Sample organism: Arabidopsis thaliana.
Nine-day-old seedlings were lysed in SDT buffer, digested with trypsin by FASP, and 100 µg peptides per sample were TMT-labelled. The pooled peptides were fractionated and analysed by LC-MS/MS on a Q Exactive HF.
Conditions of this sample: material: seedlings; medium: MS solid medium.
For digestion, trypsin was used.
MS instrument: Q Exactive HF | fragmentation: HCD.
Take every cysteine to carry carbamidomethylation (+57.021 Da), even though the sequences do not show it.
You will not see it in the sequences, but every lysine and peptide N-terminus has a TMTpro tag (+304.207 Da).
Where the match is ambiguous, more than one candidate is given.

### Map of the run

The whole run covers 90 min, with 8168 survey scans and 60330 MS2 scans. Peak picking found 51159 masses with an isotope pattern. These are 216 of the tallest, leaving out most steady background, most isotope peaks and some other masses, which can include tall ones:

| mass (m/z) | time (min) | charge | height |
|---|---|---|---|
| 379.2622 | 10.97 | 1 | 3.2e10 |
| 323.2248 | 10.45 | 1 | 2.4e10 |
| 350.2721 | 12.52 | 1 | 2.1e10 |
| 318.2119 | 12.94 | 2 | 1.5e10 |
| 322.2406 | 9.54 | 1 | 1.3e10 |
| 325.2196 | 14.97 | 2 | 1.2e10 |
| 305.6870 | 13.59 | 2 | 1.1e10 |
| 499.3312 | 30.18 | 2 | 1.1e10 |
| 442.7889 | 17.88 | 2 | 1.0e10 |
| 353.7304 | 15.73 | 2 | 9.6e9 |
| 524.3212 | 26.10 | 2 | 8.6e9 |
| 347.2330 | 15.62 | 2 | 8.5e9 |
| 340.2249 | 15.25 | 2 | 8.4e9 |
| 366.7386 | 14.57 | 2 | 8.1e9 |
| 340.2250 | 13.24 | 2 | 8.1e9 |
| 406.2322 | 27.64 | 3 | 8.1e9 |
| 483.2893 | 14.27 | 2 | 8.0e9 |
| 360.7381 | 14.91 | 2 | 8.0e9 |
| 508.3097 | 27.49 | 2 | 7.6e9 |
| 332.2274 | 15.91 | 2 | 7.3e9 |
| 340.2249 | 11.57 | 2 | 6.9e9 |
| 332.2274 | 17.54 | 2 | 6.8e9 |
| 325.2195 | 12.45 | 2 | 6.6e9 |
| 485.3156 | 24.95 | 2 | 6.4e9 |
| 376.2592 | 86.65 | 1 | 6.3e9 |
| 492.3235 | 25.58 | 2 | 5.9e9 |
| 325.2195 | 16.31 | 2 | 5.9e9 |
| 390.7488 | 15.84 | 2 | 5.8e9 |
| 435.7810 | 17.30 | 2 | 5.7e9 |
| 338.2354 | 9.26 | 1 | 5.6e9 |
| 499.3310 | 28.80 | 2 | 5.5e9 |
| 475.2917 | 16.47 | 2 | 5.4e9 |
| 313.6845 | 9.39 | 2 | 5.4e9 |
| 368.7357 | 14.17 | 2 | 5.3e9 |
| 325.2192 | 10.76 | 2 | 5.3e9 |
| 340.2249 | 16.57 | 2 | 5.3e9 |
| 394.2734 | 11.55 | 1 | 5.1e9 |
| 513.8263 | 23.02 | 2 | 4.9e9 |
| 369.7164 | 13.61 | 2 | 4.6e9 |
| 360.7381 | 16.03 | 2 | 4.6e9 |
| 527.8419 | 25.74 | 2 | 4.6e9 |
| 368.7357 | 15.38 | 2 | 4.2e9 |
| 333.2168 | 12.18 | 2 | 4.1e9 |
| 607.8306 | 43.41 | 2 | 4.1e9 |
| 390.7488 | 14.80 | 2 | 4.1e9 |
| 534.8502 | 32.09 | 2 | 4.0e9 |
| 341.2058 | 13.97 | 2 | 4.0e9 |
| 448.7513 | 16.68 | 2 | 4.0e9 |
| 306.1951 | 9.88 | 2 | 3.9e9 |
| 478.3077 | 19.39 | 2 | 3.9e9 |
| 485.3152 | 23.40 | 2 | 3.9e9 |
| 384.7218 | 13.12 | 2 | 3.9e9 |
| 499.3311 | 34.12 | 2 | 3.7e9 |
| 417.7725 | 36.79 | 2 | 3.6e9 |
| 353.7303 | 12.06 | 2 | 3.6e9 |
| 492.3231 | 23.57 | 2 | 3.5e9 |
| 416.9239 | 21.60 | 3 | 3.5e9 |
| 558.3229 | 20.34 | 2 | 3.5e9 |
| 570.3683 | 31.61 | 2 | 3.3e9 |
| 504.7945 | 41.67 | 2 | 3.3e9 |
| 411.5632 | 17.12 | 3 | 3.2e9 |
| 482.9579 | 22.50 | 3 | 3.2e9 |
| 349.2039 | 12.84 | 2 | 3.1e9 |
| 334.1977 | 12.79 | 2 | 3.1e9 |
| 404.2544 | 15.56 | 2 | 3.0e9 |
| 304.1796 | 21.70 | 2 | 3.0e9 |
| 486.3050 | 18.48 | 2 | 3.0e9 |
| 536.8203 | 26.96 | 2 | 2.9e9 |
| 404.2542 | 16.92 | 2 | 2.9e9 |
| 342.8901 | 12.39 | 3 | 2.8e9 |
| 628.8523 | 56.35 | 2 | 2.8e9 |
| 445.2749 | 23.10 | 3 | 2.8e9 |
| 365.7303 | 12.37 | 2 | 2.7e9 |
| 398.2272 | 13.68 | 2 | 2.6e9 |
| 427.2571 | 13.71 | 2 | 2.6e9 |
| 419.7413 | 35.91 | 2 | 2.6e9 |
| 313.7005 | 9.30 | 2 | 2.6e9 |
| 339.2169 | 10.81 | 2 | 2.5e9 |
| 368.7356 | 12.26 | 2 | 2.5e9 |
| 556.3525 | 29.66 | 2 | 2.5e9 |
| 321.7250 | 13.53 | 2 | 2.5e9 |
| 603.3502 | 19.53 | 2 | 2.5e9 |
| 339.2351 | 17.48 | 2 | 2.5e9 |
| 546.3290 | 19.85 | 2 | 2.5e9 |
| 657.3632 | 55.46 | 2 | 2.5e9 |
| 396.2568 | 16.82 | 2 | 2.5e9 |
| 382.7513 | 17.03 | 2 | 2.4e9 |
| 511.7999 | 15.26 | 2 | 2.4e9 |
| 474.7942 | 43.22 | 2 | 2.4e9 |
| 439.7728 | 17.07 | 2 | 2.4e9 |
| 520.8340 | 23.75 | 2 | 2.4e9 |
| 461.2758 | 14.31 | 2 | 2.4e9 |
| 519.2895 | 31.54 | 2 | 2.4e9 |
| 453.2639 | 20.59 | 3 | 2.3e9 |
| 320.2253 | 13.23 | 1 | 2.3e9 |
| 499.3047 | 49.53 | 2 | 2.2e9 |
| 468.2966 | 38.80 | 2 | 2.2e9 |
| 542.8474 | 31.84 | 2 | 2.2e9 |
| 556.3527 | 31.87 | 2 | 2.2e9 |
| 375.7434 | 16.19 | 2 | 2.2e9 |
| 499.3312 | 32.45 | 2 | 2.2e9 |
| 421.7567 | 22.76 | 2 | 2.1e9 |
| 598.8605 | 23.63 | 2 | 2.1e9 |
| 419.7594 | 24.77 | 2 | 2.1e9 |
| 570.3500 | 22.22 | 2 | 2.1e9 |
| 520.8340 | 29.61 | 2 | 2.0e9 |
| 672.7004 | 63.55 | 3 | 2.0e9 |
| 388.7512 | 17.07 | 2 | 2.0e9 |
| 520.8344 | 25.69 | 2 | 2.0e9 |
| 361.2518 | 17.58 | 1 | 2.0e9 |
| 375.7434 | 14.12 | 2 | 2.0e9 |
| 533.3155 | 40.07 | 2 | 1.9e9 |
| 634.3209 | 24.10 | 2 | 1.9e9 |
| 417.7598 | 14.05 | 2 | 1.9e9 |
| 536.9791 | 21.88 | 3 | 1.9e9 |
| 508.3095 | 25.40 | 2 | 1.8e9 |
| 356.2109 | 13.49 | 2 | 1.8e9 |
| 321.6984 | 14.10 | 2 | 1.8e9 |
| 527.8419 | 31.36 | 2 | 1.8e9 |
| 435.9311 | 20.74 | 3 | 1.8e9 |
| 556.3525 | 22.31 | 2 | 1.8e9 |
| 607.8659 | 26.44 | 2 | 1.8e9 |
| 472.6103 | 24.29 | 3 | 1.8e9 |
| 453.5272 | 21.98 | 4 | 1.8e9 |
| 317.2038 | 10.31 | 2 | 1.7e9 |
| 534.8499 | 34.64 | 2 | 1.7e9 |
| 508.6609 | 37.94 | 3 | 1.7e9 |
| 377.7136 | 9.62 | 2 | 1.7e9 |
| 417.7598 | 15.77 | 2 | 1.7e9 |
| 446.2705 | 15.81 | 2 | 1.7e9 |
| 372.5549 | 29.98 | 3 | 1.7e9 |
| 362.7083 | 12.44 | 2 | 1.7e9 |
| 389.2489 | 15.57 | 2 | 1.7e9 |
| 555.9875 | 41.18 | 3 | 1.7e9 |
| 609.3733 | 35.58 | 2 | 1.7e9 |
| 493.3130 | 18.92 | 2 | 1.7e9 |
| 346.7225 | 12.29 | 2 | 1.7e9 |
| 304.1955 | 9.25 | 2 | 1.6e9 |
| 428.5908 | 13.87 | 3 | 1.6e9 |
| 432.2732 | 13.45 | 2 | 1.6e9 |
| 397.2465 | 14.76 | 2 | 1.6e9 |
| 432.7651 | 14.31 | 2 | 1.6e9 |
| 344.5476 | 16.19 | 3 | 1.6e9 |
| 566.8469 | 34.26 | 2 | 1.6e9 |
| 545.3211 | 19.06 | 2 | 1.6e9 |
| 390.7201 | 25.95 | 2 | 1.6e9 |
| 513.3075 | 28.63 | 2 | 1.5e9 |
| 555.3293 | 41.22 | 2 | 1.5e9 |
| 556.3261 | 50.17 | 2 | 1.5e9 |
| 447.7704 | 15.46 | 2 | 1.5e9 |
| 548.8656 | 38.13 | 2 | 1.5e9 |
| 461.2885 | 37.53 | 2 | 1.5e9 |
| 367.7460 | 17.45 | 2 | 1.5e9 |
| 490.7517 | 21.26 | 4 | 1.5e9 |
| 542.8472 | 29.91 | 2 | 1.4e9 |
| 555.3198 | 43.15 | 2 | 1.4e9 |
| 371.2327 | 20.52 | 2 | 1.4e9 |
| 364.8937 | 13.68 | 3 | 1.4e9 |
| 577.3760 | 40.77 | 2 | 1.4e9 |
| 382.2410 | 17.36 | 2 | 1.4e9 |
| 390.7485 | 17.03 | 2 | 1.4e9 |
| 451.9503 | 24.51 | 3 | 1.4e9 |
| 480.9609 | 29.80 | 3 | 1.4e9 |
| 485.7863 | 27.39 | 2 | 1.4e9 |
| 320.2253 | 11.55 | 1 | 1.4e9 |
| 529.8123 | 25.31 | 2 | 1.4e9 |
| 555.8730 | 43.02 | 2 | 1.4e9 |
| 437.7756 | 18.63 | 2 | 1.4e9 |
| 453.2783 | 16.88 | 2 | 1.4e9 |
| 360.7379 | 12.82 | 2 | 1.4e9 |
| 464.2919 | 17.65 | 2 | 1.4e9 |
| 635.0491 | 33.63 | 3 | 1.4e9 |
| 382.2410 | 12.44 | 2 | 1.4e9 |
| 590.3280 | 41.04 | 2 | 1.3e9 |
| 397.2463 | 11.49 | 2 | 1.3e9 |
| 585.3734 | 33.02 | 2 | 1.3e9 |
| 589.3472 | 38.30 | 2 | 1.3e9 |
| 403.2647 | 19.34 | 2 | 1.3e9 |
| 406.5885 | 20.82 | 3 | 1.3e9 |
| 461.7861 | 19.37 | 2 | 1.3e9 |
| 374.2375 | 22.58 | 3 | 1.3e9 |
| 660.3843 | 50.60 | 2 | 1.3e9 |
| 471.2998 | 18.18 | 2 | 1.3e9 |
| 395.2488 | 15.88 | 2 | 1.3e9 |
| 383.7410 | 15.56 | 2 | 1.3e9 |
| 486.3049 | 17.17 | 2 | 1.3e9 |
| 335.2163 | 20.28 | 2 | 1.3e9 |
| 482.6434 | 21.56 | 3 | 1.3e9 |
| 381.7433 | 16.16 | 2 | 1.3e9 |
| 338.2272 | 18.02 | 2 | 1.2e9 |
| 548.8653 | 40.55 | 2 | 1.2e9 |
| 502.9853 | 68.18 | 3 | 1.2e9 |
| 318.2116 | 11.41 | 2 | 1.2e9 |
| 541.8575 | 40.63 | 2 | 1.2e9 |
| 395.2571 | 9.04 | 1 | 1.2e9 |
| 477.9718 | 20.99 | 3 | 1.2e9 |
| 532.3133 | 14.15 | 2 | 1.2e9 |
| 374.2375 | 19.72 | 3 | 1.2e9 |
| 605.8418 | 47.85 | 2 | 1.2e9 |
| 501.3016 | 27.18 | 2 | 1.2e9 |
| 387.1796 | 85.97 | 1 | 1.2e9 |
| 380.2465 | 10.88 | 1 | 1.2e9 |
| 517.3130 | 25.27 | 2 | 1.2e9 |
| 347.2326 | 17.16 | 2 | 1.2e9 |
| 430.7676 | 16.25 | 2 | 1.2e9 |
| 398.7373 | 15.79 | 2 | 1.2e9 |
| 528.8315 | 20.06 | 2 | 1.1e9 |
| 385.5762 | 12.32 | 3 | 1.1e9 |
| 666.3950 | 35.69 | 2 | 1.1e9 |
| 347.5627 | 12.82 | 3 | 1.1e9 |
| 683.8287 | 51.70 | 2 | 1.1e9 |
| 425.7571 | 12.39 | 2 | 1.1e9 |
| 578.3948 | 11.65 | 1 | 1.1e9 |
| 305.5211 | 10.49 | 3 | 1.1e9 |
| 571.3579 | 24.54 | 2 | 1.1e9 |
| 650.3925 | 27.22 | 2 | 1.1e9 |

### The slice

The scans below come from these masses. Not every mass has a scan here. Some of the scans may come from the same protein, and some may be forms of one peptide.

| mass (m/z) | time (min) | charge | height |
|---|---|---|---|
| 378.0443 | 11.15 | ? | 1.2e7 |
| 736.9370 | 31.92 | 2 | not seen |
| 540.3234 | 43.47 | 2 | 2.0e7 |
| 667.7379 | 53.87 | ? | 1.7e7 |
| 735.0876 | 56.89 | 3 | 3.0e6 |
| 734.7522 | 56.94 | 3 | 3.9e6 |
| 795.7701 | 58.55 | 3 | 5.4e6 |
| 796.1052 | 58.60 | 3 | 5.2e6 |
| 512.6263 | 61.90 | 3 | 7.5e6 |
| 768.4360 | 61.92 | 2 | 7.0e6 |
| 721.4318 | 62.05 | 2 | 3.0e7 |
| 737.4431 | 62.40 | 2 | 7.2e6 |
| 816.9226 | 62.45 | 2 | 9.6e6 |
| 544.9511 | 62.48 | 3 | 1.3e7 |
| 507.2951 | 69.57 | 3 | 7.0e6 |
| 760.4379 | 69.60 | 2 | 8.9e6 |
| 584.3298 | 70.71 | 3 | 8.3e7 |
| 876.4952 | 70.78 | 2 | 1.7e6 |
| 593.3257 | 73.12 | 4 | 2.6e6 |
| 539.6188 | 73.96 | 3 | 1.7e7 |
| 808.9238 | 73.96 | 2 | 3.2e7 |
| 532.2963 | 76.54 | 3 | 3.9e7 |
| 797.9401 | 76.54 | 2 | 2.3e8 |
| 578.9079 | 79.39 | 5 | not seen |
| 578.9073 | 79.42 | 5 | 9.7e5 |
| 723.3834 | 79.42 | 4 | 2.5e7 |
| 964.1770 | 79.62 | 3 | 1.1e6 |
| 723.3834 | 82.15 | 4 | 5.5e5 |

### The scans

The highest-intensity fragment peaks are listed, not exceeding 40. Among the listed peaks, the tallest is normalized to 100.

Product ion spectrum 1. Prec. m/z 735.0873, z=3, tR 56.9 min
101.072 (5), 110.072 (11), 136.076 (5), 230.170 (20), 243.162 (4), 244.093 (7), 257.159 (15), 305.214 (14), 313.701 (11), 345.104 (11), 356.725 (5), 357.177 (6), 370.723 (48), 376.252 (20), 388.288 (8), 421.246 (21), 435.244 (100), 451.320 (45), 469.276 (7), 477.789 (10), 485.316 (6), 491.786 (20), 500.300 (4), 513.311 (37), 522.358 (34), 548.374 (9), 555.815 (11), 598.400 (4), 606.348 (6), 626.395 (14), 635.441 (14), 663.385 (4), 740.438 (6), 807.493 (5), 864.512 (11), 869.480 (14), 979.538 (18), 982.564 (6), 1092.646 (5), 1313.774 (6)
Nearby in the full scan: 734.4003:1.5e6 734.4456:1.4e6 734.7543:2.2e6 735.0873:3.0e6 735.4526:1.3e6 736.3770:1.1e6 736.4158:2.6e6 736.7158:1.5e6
Identified fragments:
ion	m/z
b(5)++	435.24
b(4)++	370.72
y(1)	451.32
b(2)	513.31
y(2)	522.36
b(6)++	491.79
b(1)	376.25
y(7)	979.54
b(2)++	257.16
intact tag	305.21
y(3)	635.44
b(3)	626.40
b(5)	869.48
imm(H)	110.07
y(6)	864.51
b(7)++	555.82
N[+0.9840]GGD internal	345.10
b(3)++	313.70
NE internal	244.09
LNE internal	357.18
b(6)	982.56
b(4)	740.44
a(2)	485.32
y(5)	807.49
imm(Q)	101.07
a(3)	598.40
Suggested sequence: AHLNEIQIN[+0.9840]GGDIAK picked at isotope +1 (confidence 90%)
From: Large ribosomal subunit protein uL3y (ARP2, P22738)

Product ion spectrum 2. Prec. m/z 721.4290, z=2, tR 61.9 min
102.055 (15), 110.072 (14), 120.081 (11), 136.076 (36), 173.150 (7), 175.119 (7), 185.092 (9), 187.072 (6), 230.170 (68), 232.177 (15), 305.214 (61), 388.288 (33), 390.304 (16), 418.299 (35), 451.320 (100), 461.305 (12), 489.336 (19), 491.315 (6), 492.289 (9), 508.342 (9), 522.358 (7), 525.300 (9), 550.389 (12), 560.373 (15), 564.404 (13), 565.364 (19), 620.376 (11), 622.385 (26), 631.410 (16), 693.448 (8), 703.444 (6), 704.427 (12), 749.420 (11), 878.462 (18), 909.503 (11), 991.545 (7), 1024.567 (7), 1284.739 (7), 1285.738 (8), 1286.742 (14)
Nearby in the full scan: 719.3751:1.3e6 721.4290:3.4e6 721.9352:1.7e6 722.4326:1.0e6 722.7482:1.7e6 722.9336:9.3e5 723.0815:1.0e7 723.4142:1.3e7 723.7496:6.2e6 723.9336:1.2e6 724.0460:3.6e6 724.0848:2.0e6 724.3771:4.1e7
Identified fragments:
ion	m/z
y(1)	451.32
intact tag	305.21
b(1)	418.30
b(2)	489.34
b(5)	878.46
a(1)	390.30
imm(E)	102.06
y(2)	564.40
b(4)	749.42
b(3)	620.38
y(3)	693.45
y(6)	1024.57
b(6)	991.55
Suggested sequence: LAMEEIK (confidence 55%); LAMEELK (confidence 30%)
From: Large ribosomal subunit protein uL3y (ARP2, P22738) (or a close relative)

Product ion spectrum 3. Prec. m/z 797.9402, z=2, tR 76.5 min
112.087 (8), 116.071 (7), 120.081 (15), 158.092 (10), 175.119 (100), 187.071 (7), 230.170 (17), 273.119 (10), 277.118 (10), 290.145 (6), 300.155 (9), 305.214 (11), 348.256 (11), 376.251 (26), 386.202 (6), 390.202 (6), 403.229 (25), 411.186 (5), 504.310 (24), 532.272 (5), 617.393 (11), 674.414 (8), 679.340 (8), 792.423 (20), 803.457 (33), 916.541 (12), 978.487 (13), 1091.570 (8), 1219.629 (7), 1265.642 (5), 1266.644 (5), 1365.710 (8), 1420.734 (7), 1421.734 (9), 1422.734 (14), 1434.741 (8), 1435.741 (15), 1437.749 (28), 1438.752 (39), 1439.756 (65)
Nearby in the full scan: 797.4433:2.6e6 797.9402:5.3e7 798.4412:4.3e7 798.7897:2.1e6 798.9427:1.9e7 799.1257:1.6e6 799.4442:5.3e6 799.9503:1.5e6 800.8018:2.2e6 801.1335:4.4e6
Identified fragments:
ion	m/z
y(1)	175.12
b(5)	803.46
b(1)	376.25
y(3)	403.23
b(2)	504.31
y(6)	792.42
imm(F)	120.08
y(8)	978.49
b(6)	916.54
intact tag	305.21
b(3)	617.39
a(1)	348.26
y(1)-NH3	158.09
y(2)-NH3	273.12
FE internal	277.12
LGE internal	300.16
y(9)	1091.57
imm(R-NH3)	112.09
y(5)	679.34
b(4)	674.41
y(10)	1219.63
GE internal	187.07
y(3)-NH3	386.20
EIF internal	390.20
y(2)	290.15
y(4)	532.27
Suggested sequence: AQLGEIFELDR (confidence 99%)
From: Photosystem II CP47 reaction center protein (psbB, P56777)

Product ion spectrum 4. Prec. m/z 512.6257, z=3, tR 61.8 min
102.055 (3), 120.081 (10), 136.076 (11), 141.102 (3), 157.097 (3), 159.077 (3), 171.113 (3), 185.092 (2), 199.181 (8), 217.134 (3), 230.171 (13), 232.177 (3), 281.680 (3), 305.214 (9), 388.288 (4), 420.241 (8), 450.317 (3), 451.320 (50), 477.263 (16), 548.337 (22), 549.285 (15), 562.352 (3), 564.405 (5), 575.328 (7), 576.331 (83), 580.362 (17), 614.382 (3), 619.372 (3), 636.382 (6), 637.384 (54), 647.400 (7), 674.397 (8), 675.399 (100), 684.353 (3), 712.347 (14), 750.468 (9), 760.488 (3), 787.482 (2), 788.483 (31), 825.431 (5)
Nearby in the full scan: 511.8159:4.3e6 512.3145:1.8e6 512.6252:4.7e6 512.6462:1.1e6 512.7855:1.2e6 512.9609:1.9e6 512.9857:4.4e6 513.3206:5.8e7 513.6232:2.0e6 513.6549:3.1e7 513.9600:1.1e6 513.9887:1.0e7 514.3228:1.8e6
Identified fragments:
ion	m/z
y(1)	451.32
b(2)	549.29
b(3)	712.35
imm(Y)	136.08
intact tag	305.21
b(4)	825.43
y(2)	564.41
imm(E)	102.06
a(3)	684.35
Suggested sequence: EDYLM[+15.9949]IK (confidence 98%)
From: Large ribosomal subunit protein uL3y (ARP2, P22738)
Probably mixed in: DGVVLIGEK (3+), giving b(2) 477.26, b(3) 576.33, y(2) 580.36, y(3) 637.38, b(4) 675.40, y(4) 750.47, b(5) 788.48

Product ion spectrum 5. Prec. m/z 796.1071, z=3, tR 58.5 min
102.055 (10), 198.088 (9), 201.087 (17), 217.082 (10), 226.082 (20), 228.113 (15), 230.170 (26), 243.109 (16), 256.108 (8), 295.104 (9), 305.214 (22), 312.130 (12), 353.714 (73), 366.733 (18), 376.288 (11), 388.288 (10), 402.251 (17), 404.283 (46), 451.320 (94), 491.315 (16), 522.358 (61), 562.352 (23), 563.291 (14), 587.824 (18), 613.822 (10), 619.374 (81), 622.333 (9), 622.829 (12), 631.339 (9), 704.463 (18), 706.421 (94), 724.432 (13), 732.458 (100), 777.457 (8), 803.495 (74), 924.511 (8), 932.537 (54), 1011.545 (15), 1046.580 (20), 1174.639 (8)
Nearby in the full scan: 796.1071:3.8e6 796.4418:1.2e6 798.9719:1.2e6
Identified fragments:
ion	m/z
b(5)	732.46
y(3)-H2O	706.42
y(1)	451.32
b(4)	619.37
b(6)	803.50
y(3)-H2O++	353.71
b(7)	932.54
b(1)	404.28
b(3)	562.35
intact tag	305.21
b(8)	1046.58
a(5)	704.46
AE internal	201.09
NQ internal	243.11
b(2)	491.32
y(6)	1011.55
y(3)	724.43
a(1)	376.29
SE internal	217.08
imm(E)	102.06
b(9)	1174.64
y(4)-H2O	777.46
y(5)	924.51
Suggested sequence: VSAGLAENQSLSEAWSK picked at isotope +1 (confidence 99%)
From: a variant or close relative of Photosystem II CP47 reaction center protein (psbB, P56777)

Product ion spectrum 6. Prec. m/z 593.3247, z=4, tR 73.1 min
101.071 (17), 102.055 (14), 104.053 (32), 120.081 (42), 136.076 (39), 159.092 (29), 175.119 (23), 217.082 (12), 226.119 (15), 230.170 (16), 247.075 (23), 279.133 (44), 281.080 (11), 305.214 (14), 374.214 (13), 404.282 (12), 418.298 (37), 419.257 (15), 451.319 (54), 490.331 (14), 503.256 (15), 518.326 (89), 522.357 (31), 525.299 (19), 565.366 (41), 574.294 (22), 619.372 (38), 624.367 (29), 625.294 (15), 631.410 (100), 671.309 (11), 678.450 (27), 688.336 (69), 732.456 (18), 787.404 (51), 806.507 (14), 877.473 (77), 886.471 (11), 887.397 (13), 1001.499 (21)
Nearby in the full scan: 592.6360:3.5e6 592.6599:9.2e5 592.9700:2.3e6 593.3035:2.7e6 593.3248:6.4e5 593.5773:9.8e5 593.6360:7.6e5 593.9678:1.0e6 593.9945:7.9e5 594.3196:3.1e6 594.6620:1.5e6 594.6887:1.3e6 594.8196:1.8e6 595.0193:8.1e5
Identified fragments:
ion	m/z
y(1)	451.32
b(4)	619.37
y(2)	522.36
imm(W)	159.09
b(5)	732.46
imm(Q)	101.07
intact tag	305.21
imm(E)	102.06
b(1)	404.28
Suggested sequence: VSAGLAEN[+0.9840]QSLSEAWAK (confidence 55%); VSAGLAENQ[+0.9840]SLSEAWAK (confidence 10%)
From: Photosystem II CP47 reaction center protein (psbB, P56777), if the peptide is right

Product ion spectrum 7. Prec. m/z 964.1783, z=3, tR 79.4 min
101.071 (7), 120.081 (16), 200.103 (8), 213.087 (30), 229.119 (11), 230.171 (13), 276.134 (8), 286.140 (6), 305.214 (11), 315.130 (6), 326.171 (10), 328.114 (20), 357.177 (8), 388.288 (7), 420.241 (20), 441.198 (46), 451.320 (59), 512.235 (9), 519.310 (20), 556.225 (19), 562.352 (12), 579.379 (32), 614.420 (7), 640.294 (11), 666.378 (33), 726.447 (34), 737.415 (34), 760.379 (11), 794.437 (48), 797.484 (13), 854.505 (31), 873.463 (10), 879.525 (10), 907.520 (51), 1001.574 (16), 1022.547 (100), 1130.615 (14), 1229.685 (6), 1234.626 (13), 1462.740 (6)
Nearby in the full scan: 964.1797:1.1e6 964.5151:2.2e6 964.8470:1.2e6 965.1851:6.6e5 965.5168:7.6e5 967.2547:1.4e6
Identified fragments:
ion	m/z
b(7)	1022.55
y(1)	451.32
b(6)	907.52
b(5)	794.44
IDPD internal	441.20
b(4)	737.42
y(3)	726.45
b(3)	666.38
y(2)	579.38
y(5)	854.51
DP internal	213.09
b(1)	420.24
DPD internal	328.11
b(2)	519.31
y(6)	1001.57
imm(F)	120.08
y(7)	1130.62
b(9)	1234.63
y(4)	797.48
y(2)-NH3	562.35
intact tag	305.21
ID internal	229.12
PDLDAQ internal	640.29
IDP internal	326.17
a(6)	879.53
PDLDA internal	512.24
AQ internal	200.10
FQ internal	276.13
QVE internal	357.18
imm(Q)	101.07
DAQ internal	315.13
b(11)	1462.74
GID internal	286.14
y(8)	1229.69
Suggested sequence: DVFAGIDPDLDAQVEFGAFQK (confidence 99%)
From: Photosystem II CP47 reaction center protein (psbB, P56777)

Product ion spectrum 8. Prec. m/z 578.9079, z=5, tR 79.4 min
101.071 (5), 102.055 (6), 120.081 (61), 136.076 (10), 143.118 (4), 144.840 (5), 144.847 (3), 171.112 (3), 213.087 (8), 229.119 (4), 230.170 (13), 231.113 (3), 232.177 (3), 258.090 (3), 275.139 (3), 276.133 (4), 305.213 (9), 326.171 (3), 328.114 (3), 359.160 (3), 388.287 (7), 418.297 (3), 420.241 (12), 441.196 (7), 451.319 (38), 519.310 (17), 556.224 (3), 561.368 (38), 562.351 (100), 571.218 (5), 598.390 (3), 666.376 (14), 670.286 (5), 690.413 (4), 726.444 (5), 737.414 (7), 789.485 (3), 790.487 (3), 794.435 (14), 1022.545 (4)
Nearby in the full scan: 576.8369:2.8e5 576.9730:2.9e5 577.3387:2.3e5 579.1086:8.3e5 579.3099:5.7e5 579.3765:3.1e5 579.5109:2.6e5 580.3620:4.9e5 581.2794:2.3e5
The same neutral mass as scan 7, at another charge and at about the same time. The peaks in common include scan 7's b(1), b(2), b(3), b(4), b(5), b(7), y(1) and y(3).
Identified fragments:
ion	m/z
y(2)-NH3	562.35
imm(F)	120.08
y(1)	451.32
y(2)-H2O	561.37
b(2)	519.31
b(3)	666.38
b(5)	794.44
b(1)	420.24
intact tag	305.21
DP internal	213.09
IDPD internal	441.20
b(4)	737.41
imm(E)	102.06
imm(Q)	101.07
y(3)	726.44
GI-CO internal	143.12
b(7)	1022.55
ID internal	229.12
FQ internal	276.13
GI internal	171.11
DPD internal	328.11
IDP internal	326.17
Suggested sequence: DVFAGIDPDLDAQVEFGAFQK (confidence 90%)
From: Photosystem II CP47 reaction center protein (psbB, P56777)

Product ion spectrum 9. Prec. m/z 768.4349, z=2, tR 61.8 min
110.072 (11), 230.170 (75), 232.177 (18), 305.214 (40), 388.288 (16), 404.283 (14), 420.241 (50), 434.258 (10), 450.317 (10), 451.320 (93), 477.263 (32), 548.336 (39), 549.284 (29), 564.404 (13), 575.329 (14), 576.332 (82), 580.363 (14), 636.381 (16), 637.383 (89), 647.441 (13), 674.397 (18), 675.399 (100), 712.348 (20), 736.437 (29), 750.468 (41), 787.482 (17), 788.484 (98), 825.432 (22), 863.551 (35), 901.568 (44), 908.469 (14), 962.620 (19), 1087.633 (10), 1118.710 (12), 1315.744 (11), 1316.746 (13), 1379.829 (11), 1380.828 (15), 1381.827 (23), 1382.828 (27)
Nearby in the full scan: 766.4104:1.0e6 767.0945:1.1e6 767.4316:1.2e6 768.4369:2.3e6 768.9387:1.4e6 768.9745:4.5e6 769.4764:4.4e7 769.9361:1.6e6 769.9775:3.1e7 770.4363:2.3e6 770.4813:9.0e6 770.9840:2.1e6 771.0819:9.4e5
The same neutral mass as scan 4, at another charge and at about the same time. Shared peaks include scan 4's b(2), b(3), b(4), y(1) and y(2).
Identified fragments:
ion	m/z
y(1)	451.32
intact tag	305.21
precursor-CH4SO++	736.44
b(2)	549.28
b(4)	825.43
b(3)	712.35
b(5)-CH4SO	908.47
y(3)-CH4SO	647.44
y(2)	564.40
b(1)	434.26
Suggested sequence: EDYLM[+15.9949]IK (confidence 90%)
From: Large ribosomal subunit protein uL3y (ARP2, P22738)

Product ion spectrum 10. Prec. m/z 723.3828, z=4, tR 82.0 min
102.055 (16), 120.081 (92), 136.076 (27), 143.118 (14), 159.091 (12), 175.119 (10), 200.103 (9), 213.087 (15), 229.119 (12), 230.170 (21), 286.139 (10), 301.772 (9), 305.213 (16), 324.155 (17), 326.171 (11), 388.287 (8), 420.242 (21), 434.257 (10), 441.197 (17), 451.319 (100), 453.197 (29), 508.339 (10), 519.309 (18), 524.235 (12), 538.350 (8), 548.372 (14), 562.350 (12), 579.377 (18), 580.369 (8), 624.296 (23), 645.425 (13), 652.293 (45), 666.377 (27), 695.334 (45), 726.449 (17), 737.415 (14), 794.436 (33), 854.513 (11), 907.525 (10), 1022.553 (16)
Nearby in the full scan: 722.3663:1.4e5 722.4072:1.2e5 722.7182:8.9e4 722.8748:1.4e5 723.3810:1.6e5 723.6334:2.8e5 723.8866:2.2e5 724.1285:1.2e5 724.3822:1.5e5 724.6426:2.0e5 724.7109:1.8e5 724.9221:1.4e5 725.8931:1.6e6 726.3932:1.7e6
The same neutral mass as scan 8, at another charge, but 3 min later. Recurring here: that scan's b(1), b(2), b(3), b(4), b(5), b(7), y(1) and y(3).
Identified fragments:
ion	m/z
y(1)	451.32
imm(F)	120.08
b(5)	794.44
b(3)	666.38
b(1)	420.24
y(2)	579.38
b(2)	519.31
y(3)	726.45
IDPD internal	441.20
imm(E)	102.06
b(7)	1022.55
intact tag	305.21
DP internal	213.09
b(4)	737.42
y(2)-NH3	562.35
ID internal	229.12
IDP internal	326.17
y(5)	854.51
GID internal	286.14
b(6)	907.53
AQ internal	200.10
Suggested sequence: DVFAGIDPDLDAQVEFGAFQK (confidence 99%)
From: Photosystem II CP47 reaction center protein (psbB, P56777)

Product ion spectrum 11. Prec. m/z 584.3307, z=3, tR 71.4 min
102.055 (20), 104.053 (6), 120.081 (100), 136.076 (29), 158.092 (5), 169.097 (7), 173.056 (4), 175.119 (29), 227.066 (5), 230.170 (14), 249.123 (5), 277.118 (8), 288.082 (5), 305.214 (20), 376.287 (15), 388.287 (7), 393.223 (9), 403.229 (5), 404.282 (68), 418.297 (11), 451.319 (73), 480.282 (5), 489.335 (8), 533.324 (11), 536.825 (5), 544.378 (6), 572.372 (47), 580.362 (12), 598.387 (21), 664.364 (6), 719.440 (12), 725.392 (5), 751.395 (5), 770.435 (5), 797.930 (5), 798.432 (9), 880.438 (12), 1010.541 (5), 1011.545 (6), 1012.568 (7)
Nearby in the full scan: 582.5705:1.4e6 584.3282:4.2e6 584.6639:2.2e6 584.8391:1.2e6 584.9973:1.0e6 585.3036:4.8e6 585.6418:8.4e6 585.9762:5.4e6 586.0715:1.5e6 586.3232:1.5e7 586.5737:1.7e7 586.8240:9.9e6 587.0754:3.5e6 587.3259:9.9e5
Identified fragments:
ion	m/z
imm(F)	120.08
y(1)	175.12
imm(E)	102.06
intact tag	305.21
b(6)++	480.28
y(1)-NH3	158.09
y(3)	403.23
b(7)++	536.83
Suggested sequence: RAQLGEIFELDR (confidence 90%)
From: Photosystem II CP47 reaction center protein (psbB, P56777)

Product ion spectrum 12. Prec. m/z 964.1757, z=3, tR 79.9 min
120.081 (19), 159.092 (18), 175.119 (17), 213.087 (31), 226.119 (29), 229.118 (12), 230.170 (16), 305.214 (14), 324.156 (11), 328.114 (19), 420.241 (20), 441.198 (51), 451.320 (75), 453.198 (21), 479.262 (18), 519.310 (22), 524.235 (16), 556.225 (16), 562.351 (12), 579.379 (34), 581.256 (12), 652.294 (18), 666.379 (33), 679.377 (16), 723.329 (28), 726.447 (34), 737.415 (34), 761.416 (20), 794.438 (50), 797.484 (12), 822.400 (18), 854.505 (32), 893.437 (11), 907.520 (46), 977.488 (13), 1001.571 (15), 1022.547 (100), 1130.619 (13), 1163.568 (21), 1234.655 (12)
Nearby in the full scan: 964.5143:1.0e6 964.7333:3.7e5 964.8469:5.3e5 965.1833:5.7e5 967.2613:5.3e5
Same neutral mass as scan 8, in a different charge state. Shared peaks include scan 8's b(1), b(2), b(3), b(4), b(5), b(7), y(1) and y(3).
Identified fragments:
ion	m/z
b(7)	1022.55
y(1)	451.32
IDPD internal	441.20
b(5)	794.44
b(6)	907.52
y(2)	579.38
b(4)	737.42
y(3)	726.45
b(3)	666.38
y(5)	854.51
DP internal	213.09
b(2)	519.31
b(1)	420.24
imm(F)	120.08
DPD internal	328.11
y(9)++	679.38
y(6)	1001.57
intact tag	305.21
y(7)	1130.62
y(2)-NH3	562.35
ID internal	229.12
y(4)	797.48
Suggested sequence: DVFAGIDPDLDAQVEFGAFQK (confidence 99%)
From: Photosystem II CP47 reaction center protein (psbB, P56777)

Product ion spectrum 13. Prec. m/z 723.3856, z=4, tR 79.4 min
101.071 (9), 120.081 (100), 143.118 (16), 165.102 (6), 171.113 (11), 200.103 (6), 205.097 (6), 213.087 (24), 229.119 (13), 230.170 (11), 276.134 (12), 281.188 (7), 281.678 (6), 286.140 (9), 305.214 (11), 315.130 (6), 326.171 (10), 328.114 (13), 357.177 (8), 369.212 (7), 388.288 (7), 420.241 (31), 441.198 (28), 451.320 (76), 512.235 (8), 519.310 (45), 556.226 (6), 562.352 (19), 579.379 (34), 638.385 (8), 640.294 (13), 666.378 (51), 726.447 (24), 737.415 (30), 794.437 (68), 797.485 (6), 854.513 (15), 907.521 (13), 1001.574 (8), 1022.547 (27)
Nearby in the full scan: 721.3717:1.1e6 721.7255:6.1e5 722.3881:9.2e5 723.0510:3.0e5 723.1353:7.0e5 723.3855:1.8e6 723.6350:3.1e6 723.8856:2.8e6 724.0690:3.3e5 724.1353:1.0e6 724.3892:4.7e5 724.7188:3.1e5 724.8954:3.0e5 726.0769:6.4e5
Same neutral mass as scan 7, in a different charge state and at about the same time. Shared peaks include scan 7's b(6), b(7), y(1), y(2), y(3), y(4), y(5) and y(6).
Identified fragments:
ion	m/z
imm(F)	120.08
y(1)	451.32
b(5)	794.44
b(3)	666.38
b(2)	519.31
y(2)	579.38
b(1)	420.24
b(4)	737.42
IDPD internal	441.20
b(7)	1022.55
DP internal	213.09
y(3)	726.45
y(2)-NH3	562.35
GI-CO internal	143.12
y(5)	854.51
PDLDAQ internal	640.29
b(6)	907.52
ID internal	229.12
DPD internal	328.11
FQ internal	276.13
intact tag	305.21
GI internal	171.11
IDP internal	326.17
GID internal	286.14
imm(Q)	101.07
y(6)	1001.57
PDLDA internal	512.24
QVE internal	357.18
a(3)	638.39
DAQ internal	315.13
y(4)	797.49
AQ internal	200.10
FG internal	205.10
y(2)-NH3++	281.68
Suggested sequence: DVFAGIDPDLDAQVEFGAFQK (confidence 99%)
From: Photosystem II CP47 reaction center protein (psbB, P56777)

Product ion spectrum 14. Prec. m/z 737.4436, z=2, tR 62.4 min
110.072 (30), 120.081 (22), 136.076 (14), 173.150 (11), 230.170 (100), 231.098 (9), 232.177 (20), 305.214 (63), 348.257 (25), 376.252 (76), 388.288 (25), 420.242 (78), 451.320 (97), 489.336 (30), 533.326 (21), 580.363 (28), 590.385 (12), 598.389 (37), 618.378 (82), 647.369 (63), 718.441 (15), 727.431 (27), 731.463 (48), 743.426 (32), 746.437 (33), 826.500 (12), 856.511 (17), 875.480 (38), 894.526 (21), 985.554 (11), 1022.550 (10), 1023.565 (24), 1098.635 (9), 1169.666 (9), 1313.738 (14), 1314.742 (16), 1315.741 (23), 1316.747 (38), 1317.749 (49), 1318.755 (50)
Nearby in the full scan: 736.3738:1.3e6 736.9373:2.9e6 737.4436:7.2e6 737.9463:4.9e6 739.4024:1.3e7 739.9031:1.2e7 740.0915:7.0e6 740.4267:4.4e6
Identified fragments:
ion	m/z
y(1)	451.32
b(3)	618.38
y(4)-NH3++	420.24
b(1)	376.25
intact tag	305.21
b(4)	731.46
y(3)	743.43
b(2)	489.34
y(2)	580.36
a(1)	348.26
b(6)	1023.57
b(5)	894.53
y(4)	856.51
imm(Y)	136.08
a(3)	590.39
y(5)	985.55
y(6)	1098.64
Suggested sequence: ALELYEK (confidence 99%)
From: Pentatricopeptide repeat-containing protein MRL1, chloroplastic (MRL1, Q0WLC6)

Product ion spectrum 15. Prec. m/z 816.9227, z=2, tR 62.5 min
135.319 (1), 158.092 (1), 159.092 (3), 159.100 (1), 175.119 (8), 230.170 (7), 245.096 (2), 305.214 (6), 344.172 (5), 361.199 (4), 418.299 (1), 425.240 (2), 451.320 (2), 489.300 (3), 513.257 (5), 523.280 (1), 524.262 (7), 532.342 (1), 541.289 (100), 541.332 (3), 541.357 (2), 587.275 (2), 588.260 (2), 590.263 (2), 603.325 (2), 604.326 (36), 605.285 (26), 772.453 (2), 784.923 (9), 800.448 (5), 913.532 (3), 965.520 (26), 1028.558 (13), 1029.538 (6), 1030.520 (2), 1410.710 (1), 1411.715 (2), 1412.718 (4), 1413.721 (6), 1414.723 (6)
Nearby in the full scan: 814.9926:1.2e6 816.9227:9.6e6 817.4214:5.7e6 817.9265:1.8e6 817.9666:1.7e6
Identified fragments:
ion	m/z
y(4)-CH4SO	541.29
b(3)	604.33
y(8)-CH4SO	965.52
y(4)	605.29
b(7)	1028.56
precursor-CH4SO++	784.92
y(1)	175.12
intact tag	305.21
b(5)	800.45
y(2)-NH3	344.17
y(2)	361.20
b(2)	489.30
imm(W)	159.09
b(6)	913.53
a(5)	772.45
y(4)-H2O	587.28
DPVL internal	425.24
y(4)-NH3	588.26
y(1)-NH3	158.09
Suggested sequence: PSDPVLDPM[+15.9949]WR (confidence 99%)
From: Photosystem II CP47 reaction center protein (psbB, P56777)

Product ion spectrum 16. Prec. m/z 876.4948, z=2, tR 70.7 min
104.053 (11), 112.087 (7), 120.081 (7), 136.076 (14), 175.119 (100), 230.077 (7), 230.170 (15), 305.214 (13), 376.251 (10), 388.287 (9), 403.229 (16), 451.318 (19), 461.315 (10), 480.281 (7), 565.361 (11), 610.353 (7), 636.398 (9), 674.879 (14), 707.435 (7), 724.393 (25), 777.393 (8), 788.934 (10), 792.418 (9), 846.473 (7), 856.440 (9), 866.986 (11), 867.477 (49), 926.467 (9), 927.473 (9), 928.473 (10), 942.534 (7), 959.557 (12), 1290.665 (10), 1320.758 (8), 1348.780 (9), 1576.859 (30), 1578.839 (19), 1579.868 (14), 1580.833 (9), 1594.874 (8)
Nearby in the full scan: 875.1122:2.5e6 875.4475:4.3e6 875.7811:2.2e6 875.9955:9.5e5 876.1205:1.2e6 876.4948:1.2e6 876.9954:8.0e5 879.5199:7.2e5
Identified fragments:
ion	m/z
y(1)	175.12
precursor-NH3++	867.48
b(11)	1576.86
y(3)	403.23
b(9)++	674.88
intact tag	305.21
b(6)	959.56
precursor-H2O++	866.99
b(1)	461.32
y(11)	1290.67
b(11)++	788.93
y(6)	792.42
imm(R-NH3)	112.09
b(8)++	610.35
b(6)-NH3	942.53
imm(F)	120.08
b(6)++	480.28
Suggested sequence: RAQLGEIFELDR picked at isotope +1 (confidence 65%)
From: Photosystem II CP47 reaction center protein (psbB, P56777), if the peptide is right

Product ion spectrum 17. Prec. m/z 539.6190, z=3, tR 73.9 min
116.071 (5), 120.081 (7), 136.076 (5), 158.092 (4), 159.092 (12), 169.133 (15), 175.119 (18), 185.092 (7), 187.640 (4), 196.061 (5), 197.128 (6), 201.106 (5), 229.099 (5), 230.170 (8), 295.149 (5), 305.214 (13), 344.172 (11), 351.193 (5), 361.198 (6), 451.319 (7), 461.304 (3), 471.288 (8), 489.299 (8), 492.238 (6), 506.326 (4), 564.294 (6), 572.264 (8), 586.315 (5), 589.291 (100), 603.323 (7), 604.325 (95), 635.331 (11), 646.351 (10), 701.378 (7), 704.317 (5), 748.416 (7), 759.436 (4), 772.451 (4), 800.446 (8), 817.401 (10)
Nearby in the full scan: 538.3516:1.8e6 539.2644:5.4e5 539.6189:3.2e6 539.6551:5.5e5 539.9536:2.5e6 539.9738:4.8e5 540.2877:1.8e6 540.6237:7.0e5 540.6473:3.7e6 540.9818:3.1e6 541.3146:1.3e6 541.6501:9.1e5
Compared with scan 15, this peptide measures about 16.00 Da lighter. The peaks in common include that scan's b(2), b(3), b(5), y(1) and y(2). Moved by the same mass: that scan's y(4) to 589.29.
Identified fragments:
ion	m/z
y(4)	589.29
b(3)	604.33
y(1)	175.12
PV-CO internal	169.13
intact tag	305.21
imm(W)	159.09
y(2)-NH3	344.17
y(6)	817.40
b(5)	800.45
b(2)	489.30
y(4)-NH3	572.26
b(2)-H2O	471.29
b(4)	701.38
y(3)	492.24
PV internal	197.13
y(2)	361.20
y(5)	704.32
PM internal	229.10
PM-CO internal	201.11
y(4)++	295.15
b(3)-H2O	586.32
a(5)	772.45
y(1)-NH3	158.09
a(2)	461.30
Suggested sequence: PSDPVLDPMWR (confidence 99%)
From: Photosystem II CP47 reaction center protein (psbB, P56777)

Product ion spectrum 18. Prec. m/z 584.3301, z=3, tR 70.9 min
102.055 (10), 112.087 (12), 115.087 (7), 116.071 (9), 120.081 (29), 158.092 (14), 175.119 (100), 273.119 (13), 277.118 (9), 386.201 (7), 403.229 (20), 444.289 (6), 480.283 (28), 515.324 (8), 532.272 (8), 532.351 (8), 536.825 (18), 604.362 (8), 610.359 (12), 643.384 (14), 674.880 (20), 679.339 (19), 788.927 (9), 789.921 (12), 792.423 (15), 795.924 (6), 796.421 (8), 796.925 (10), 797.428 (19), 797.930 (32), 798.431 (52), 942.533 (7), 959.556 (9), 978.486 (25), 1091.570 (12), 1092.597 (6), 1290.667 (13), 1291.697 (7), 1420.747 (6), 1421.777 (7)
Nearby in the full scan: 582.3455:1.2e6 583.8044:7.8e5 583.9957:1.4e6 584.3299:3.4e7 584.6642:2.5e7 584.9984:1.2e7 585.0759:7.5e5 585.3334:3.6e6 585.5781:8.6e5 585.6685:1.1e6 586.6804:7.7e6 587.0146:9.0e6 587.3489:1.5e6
Same precursor as scan 11. Recurring here: scan 11's b(6)++, b(7)++, y(1) and y(3).
Identified fragments:
ion	m/z
y(1)	175.12
imm(F)	120.08
b(6)++	480.28
y(8)	978.49
y(3)	403.23
b(9)++	674.88
y(5)	679.34
b(7)++	536.83
y(6)	792.42
b(3)-NH3	643.38
y(1)-NH3	158.09
y(2)-NH3	273.12
y(11)	1290.67
y(9)	1091.57
imm(R-NH3)	112.09
b(8)++	610.36
imm(E)	102.06
FE internal	277.12
b(6)	959.56
b(11)++	788.93
b(2)-NH3	515.32
y(4)	532.27
b(2)	532.35
b(6)-NH3	942.53
y(3)-NH3	386.20
Suggested sequence: RAQLGEIFELDR (confidence 99%)
From: Photosystem II CP47 reaction center protein (psbB, P56777)

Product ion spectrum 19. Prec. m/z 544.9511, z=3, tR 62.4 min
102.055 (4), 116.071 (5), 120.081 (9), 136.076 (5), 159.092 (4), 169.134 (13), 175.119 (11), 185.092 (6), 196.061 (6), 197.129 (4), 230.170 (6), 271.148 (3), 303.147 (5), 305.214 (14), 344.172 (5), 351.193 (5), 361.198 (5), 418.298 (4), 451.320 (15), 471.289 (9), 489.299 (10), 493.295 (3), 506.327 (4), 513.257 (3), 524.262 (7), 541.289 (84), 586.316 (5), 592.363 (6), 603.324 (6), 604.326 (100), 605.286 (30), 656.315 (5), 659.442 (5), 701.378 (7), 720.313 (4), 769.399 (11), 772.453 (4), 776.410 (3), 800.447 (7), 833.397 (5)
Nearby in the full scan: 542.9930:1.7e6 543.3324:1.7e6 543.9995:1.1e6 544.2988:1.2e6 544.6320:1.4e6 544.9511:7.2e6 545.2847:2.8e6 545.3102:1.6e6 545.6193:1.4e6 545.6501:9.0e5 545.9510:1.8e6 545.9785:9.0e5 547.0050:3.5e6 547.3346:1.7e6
Same neutral mass as scan 15, in a different charge state and at about the same time. The peaks in common include that scan's b(2), b(3), b(5), y(1), y(2) and y(4).
Identified fragments:
ion	m/z
b(3)	604.33
y(4)-CH4SO	541.29
y(4)	605.29
intact tag	305.21
PV-CO internal	169.13
y(6)-CH4SO	769.40
y(1)	175.12
b(2)	489.30
b(2)-H2O	471.29
b(4)	701.38
b(5)	800.45
y(2)	361.20
y(5)-CH4SO	656.32
y(6)	833.40
y(2)-NH3	344.17
y(4)++	303.15
b(3)-H2O	586.32
imm(W)	159.09
PV internal	197.13
y(5)	720.31
a(5)	772.45
y(4)-CH4SO++	271.15
Suggested sequence: PSDPVLDPM[+15.9949]WR (confidence 99%)
From: Photosystem II CP47 reaction center protein (psbB, P56777)

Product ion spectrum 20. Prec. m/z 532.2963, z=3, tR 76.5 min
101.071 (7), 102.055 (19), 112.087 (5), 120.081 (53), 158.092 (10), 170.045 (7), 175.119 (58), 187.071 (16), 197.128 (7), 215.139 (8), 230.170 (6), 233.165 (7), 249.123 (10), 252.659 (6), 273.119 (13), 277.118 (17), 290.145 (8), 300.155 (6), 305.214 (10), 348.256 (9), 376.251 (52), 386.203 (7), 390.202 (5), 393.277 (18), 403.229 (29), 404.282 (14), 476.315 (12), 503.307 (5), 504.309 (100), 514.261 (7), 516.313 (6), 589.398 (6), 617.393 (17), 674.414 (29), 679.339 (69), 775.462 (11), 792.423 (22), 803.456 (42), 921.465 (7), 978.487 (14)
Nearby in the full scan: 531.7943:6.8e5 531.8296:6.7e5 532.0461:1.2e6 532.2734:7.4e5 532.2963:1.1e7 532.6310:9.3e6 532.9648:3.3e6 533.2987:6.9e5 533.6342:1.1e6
Same neutral mass as scan 3, at another charge and at about the same time. Shared peaks include that scan's b(4), b(5), y(1), y(2), y(3), y(5), y(6) and y(8).
Identified fragments:
ion	m/z
b(2)	504.31
y(5)	679.34
y(1)	175.12
imm(F)	120.08
b(1)	376.25
b(5)	803.46
b(4)	674.41
y(3)	403.23
y(6)	792.42
imm(E)	102.06
FE internal	277.12
b(3)	617.39
GE internal	187.07
y(8)	978.49
y(2)-NH3	273.12
a(2)	476.32
a(5)	775.46
FE-CO internal	249.12
intact tag	305.21
y(1)-NH3	158.09
a(1)	348.26
y(2)	290.15
imm(Q)	101.07
y(3)-NH3	386.20
y(7)	921.47
y(4)-H2O	514.26
a(3)	589.40
LGE internal	300.16
EIF internal	390.20
imm(R-NH3)	112.09
Suggested sequence: AQLGEIFELDR (confidence 99%)
From: Photosystem II CP47 reaction center protein (psbB, P56777)

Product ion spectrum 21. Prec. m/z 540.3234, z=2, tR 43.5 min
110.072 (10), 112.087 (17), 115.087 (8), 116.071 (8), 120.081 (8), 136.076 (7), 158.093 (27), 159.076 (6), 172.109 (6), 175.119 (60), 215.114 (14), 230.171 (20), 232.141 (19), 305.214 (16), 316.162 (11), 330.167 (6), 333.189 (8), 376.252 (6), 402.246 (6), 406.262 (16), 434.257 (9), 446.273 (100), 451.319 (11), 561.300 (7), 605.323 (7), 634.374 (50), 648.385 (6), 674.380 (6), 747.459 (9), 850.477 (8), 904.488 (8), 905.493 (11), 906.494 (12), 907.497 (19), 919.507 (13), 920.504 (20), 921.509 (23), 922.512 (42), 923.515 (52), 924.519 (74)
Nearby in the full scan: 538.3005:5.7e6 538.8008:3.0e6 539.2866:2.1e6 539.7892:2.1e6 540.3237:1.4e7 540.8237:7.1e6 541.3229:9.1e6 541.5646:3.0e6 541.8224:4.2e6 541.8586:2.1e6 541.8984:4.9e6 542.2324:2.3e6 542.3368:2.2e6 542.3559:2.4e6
Identified fragments:
ion	m/z
y(4)	446.27
y(1)	175.12
b(3)	634.37
y(1)-NH3	158.09
y(2)	232.14
imm(R-NH3)	112.09
intact tag	305.21
b(1)	406.26
y(2)-NH3	215.11
y(3)-NH3	316.16
b(4)	747.46
y(3)	333.19
y(5)	561.30
DLT internal	330.17
TG internal	159.08
y(6)	674.38
Suggested sequence: TIDLTGR (confidence 99%)
From: Pentatricopeptide repeat-containing protein MRL1, chloroplastic (MRL1, Q0WLC6)

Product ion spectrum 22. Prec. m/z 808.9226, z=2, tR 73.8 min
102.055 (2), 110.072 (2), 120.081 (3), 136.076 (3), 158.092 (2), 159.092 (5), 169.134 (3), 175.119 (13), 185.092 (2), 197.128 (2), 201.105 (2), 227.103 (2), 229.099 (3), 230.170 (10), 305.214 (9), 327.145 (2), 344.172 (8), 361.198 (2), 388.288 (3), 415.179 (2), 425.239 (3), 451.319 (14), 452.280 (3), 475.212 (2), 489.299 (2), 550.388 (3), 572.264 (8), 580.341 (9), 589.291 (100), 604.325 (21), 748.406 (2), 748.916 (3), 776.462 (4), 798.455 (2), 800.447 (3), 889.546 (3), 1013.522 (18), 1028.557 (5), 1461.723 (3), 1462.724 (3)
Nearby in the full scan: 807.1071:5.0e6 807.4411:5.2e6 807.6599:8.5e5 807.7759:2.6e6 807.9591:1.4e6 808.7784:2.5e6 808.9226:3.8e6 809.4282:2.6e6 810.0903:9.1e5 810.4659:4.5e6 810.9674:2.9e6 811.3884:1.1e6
The same neutral mass as scan 17, in a different charge state and at about the same time. Shared peaks include that scan's b(2), b(3), b(5), y(1), y(2) and y(4).
Identified fragments:
ion	m/z
y(4)	589.29
b(3)	604.33
y(8)	1013.52
y(1)	175.12
intact tag	305.21
y(4)-NH3	572.26
y(2)-NH3	344.17
b(7)	1028.56
imm(W)	159.09
PM internal	229.10
PV-CO internal	169.13
b(5)	800.45
DPVL internal	425.24
y(1)-NH3	158.09
y(2)	361.20
b(2)	489.30
PMW internal	415.18
PM-CO internal	201.11
PV internal	197.13
y(3)-NH3	475.21
Suggested sequence: PSDPVLDPMWR (confidence 99%)
From: Photosystem II CP47 reaction center protein (psbB, P56777)

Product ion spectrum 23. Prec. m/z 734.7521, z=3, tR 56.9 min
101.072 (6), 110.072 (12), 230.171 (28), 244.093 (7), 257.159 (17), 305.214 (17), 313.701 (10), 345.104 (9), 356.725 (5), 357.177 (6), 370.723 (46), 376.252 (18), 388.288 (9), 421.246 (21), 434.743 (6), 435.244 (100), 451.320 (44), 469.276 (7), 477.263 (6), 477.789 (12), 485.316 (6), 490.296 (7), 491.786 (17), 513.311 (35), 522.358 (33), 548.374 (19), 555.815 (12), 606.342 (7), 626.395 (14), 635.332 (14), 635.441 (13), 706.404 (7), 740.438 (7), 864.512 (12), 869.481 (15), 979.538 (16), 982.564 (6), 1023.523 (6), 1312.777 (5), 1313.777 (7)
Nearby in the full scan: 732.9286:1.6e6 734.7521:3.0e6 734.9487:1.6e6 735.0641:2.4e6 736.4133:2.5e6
Identified fragments:
ion	m/z
b(5)++	435.24
b(4)++	370.72
y(1)	451.32
b(2)	513.31
y(2)	522.36
b(1)	376.25
intact tag	305.21
b(6)++	491.79
b(2)++	257.16
y(7)	979.54
b(5)	869.48
b(3)	626.40
y(3)	635.44
b(7)++	555.82
imm(H)	110.07
y(6)	864.51
b(3)++	313.70
N[+0.9840]GGD internal	345.10
b(4)	740.44
NE internal	244.09
LNE internal	357.18
imm(Q)	101.07
a(2)	485.32
b(6)	982.56
Suggested sequence: AHLNEIQIN[+0.9840]GGDIAK (confidence 90%)
From: Large ribosomal subunit protein uL3y (ARP2, P22738)

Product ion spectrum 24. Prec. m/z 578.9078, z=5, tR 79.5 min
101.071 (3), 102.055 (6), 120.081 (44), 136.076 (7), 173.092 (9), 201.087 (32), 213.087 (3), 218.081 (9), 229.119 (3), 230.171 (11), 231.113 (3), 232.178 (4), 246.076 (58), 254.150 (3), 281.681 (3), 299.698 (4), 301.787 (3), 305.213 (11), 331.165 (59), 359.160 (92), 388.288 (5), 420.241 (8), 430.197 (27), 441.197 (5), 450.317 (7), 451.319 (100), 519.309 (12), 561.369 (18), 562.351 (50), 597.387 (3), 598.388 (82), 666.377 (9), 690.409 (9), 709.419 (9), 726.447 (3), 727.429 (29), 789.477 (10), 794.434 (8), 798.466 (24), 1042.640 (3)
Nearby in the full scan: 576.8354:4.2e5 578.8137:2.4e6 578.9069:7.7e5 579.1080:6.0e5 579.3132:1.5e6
Same precursor as scan 8 and at about the same time. Shared peaks include that scan's b(1), b(2), b(3), b(5), y(1) and y(3).
Identified fragments:
ion	m/z
y(1)	451.32
y(2)-NH3	562.35
imm(F)	120.08
y(2)-H2O	561.37
b(2)	519.31
intact tag	305.21
y(3)-NH3	709.42
b(3)	666.38
b(5)	794.43
b(1)	420.24
imm(E)	102.06
IDPD internal	441.20
imm(Q)	101.07
y(3)	726.45
y(2)-NH3++	281.68
Suggested sequence: DVFAGIDPDLDAQVEFGAFQK (confidence 90%)
From: Photosystem II CP47 reaction center protein (psbB, P56777)

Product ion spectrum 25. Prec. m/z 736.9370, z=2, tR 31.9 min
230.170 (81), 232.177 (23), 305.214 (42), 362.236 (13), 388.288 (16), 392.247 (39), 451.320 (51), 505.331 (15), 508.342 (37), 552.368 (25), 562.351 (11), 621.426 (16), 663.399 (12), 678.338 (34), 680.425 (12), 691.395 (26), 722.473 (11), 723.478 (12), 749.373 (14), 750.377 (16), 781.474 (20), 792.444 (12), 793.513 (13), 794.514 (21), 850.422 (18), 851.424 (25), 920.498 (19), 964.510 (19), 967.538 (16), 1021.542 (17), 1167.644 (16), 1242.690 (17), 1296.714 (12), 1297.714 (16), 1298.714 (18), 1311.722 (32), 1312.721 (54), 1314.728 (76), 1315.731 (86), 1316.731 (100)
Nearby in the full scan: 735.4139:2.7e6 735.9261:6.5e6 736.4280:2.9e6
Identified fragments:
ion	m/z
y(1)	451.32
intact tag	305.21
b(1)	392.25
b(4)	691.40
y(2)	552.37
y(4)	781.47
b(6)	920.50
b(7)	1021.54
y(6)	967.54
b(2)	505.33
b(5)	792.44
y(3)-NH3	663.40
y(3)	680.43
b(3)	562.35
Suggested sequence: SLGETQTK picked at isotope +1 (confidence 99%)
From: Calmodulin-like protein 12 (CML12, P25071)

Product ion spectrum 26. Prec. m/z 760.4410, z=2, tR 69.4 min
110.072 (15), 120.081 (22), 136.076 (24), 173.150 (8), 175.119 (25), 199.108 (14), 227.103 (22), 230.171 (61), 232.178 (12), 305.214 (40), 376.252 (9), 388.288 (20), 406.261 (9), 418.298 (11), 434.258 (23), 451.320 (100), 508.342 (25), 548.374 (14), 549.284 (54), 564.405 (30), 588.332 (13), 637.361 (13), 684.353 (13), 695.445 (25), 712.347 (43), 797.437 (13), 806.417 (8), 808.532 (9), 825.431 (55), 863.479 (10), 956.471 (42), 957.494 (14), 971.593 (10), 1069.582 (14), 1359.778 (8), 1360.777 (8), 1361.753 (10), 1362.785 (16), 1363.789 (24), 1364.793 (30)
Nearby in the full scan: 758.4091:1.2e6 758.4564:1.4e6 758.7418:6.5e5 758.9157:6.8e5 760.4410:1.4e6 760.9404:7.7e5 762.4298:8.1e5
Compared with scan 9, this peptide measures about 15.99 Da lighter. The peaks in common include that scan's b(1), b(2), b(3), b(4), y(1) and y(2).
Identified fragments:
ion	m/z
y(1)	451.32
b(4)	825.43
b(2)	549.28
b(3)	712.35
b(5)	956.47
intact tag	305.21
y(2)	564.41
y(3)	695.45
imm(Y)	136.08
b(1)	434.26
a(3)	684.35
a(4)	797.44
y(5)	971.59
a(1)	406.26
y(4)	808.53
Suggested sequence: EDYLMIK (confidence 99%)
From: Large ribosomal subunit protein uL3y (ARP2, P22738)

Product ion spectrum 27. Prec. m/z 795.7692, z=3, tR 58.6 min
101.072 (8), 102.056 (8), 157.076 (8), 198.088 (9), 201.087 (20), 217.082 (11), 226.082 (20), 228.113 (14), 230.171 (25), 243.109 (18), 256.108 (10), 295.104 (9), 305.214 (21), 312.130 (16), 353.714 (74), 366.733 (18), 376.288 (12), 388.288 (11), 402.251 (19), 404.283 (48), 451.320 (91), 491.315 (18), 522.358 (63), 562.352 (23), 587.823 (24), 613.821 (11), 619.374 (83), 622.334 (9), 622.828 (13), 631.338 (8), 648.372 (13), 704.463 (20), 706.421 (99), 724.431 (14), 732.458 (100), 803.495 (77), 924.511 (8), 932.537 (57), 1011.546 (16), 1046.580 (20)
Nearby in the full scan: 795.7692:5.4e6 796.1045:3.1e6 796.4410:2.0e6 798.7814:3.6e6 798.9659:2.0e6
Identified fragments:
ion	m/z
b(5)	732.46
y(3)-H2O	706.42
y(1)	451.32
b(4)	619.37
b(6)	803.50
y(3)-H2O++	353.71
b(7)	932.54
b(1)	404.28
b(3)	562.35
intact tag	305.21
b(8)	1046.58
a(5)	704.46
AE internal	201.09
b(2)	491.32
NQ internal	243.11
y(6)	1011.55
y(3)	724.43
a(1)	376.29
SE internal	217.08
imm(E)	102.06
y(5)	924.51
imm(Q)	101.07
Suggested sequence: VSAGLAENQSLSEAWSK (confidence 99%)
From: a variant or close relative of Photosystem II CP47 reaction center protein (psbB, P56777)

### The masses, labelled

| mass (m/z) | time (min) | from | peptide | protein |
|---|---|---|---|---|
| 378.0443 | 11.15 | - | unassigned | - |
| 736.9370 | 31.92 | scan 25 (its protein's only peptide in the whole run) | SLGETQTK picked at isotope +1 | CML12 (rests on one peptide) |
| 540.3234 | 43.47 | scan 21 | TIDLTGR | MRL1 |
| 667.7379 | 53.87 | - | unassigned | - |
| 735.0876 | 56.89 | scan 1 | AHLNEIQIN[+0.9840]GGDIAK picked at isotope +1 | ARP2 |
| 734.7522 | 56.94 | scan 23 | AHLNEIQIN[+0.9840]GGDIAK | ARP2 |
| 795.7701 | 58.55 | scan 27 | VSAGLAENQSLSEAWSK | a variant or close relative of psbB |
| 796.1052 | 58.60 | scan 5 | VSAGLAENQSLSEAWSK picked at isotope +1 | a variant or close relative of psbB |
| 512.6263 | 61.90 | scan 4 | EDYLM[+15.9949]IK | ARP2 |
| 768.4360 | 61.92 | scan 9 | EDYLM[+15.9949]IK | ARP2 |
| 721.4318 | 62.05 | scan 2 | LAMEEIK (I or L uncertain) | ARP2 (or a close relative) |
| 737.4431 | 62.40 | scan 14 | ALELYEK | MRL1 |
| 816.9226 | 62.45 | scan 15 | PSDPVLDPM[+15.9949]WR | psbB |
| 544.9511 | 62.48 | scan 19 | PSDPVLDPM[+15.9949]WR | psbB |
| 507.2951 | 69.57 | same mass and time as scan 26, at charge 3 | EDYLMIK | ARP2 |
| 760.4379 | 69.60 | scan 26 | EDYLMIK | ARP2 |
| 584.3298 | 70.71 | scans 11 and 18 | RAQLGEIFELDR | psbB |
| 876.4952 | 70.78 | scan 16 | RAQLGEIFELDR picked at isotope +1 (uncertain) | psbB, if the peptide is right |
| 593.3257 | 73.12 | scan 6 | VSAGLAEN[+0.9840]QSLSEAWAK (uncertain) | psbB, if the peptide is right |
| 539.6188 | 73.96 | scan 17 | PSDPVLDPMWR | psbB |
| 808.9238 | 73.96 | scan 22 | PSDPVLDPMWR | psbB |
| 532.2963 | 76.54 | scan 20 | AQLGEIFELDR | psbB |
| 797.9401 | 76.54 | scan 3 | AQLGEIFELDR | psbB |
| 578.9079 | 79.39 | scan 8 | DVFAGIDPDLDAQVEFGAFQK | psbB |
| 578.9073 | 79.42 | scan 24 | DVFAGIDPDLDAQVEFGAFQK | psbB |
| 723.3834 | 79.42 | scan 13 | DVFAGIDPDLDAQVEFGAFQK | psbB |
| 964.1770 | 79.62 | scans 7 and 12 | DVFAGIDPDLDAQVEFGAFQK | psbB |
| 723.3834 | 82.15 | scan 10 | DVFAGIDPDLDAQVEFGAFQK | psbB |

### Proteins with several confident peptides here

- Scans 1, 2, 4, 9, 23 and 26: 3 peptides of Large ribosomal subunit protein uL3y (ARP2, P22738). These scans cover residues 179-193, 323-329 and 353-359 of its 390 residues. 1 of the peptides could also come from a close relative.
- Scans 3, 5, 7, 8, 10, 11, 12, 13, 15, 17, 18, 19, 20, 22, 24 and 27: 5 peptides of Photosystem II CP47 reaction center protein (psbB, P56777) or of its close relatives. Scans 6 and 16 may belong here too.
- Scans 14 and 21: 2 peptides of Pentatricopeptide repeat-containing protein MRL1, chloroplastic (MRL1, Q0WLC6). These scans cover residues 733-739 and 1007-1013 of its 1089 residues.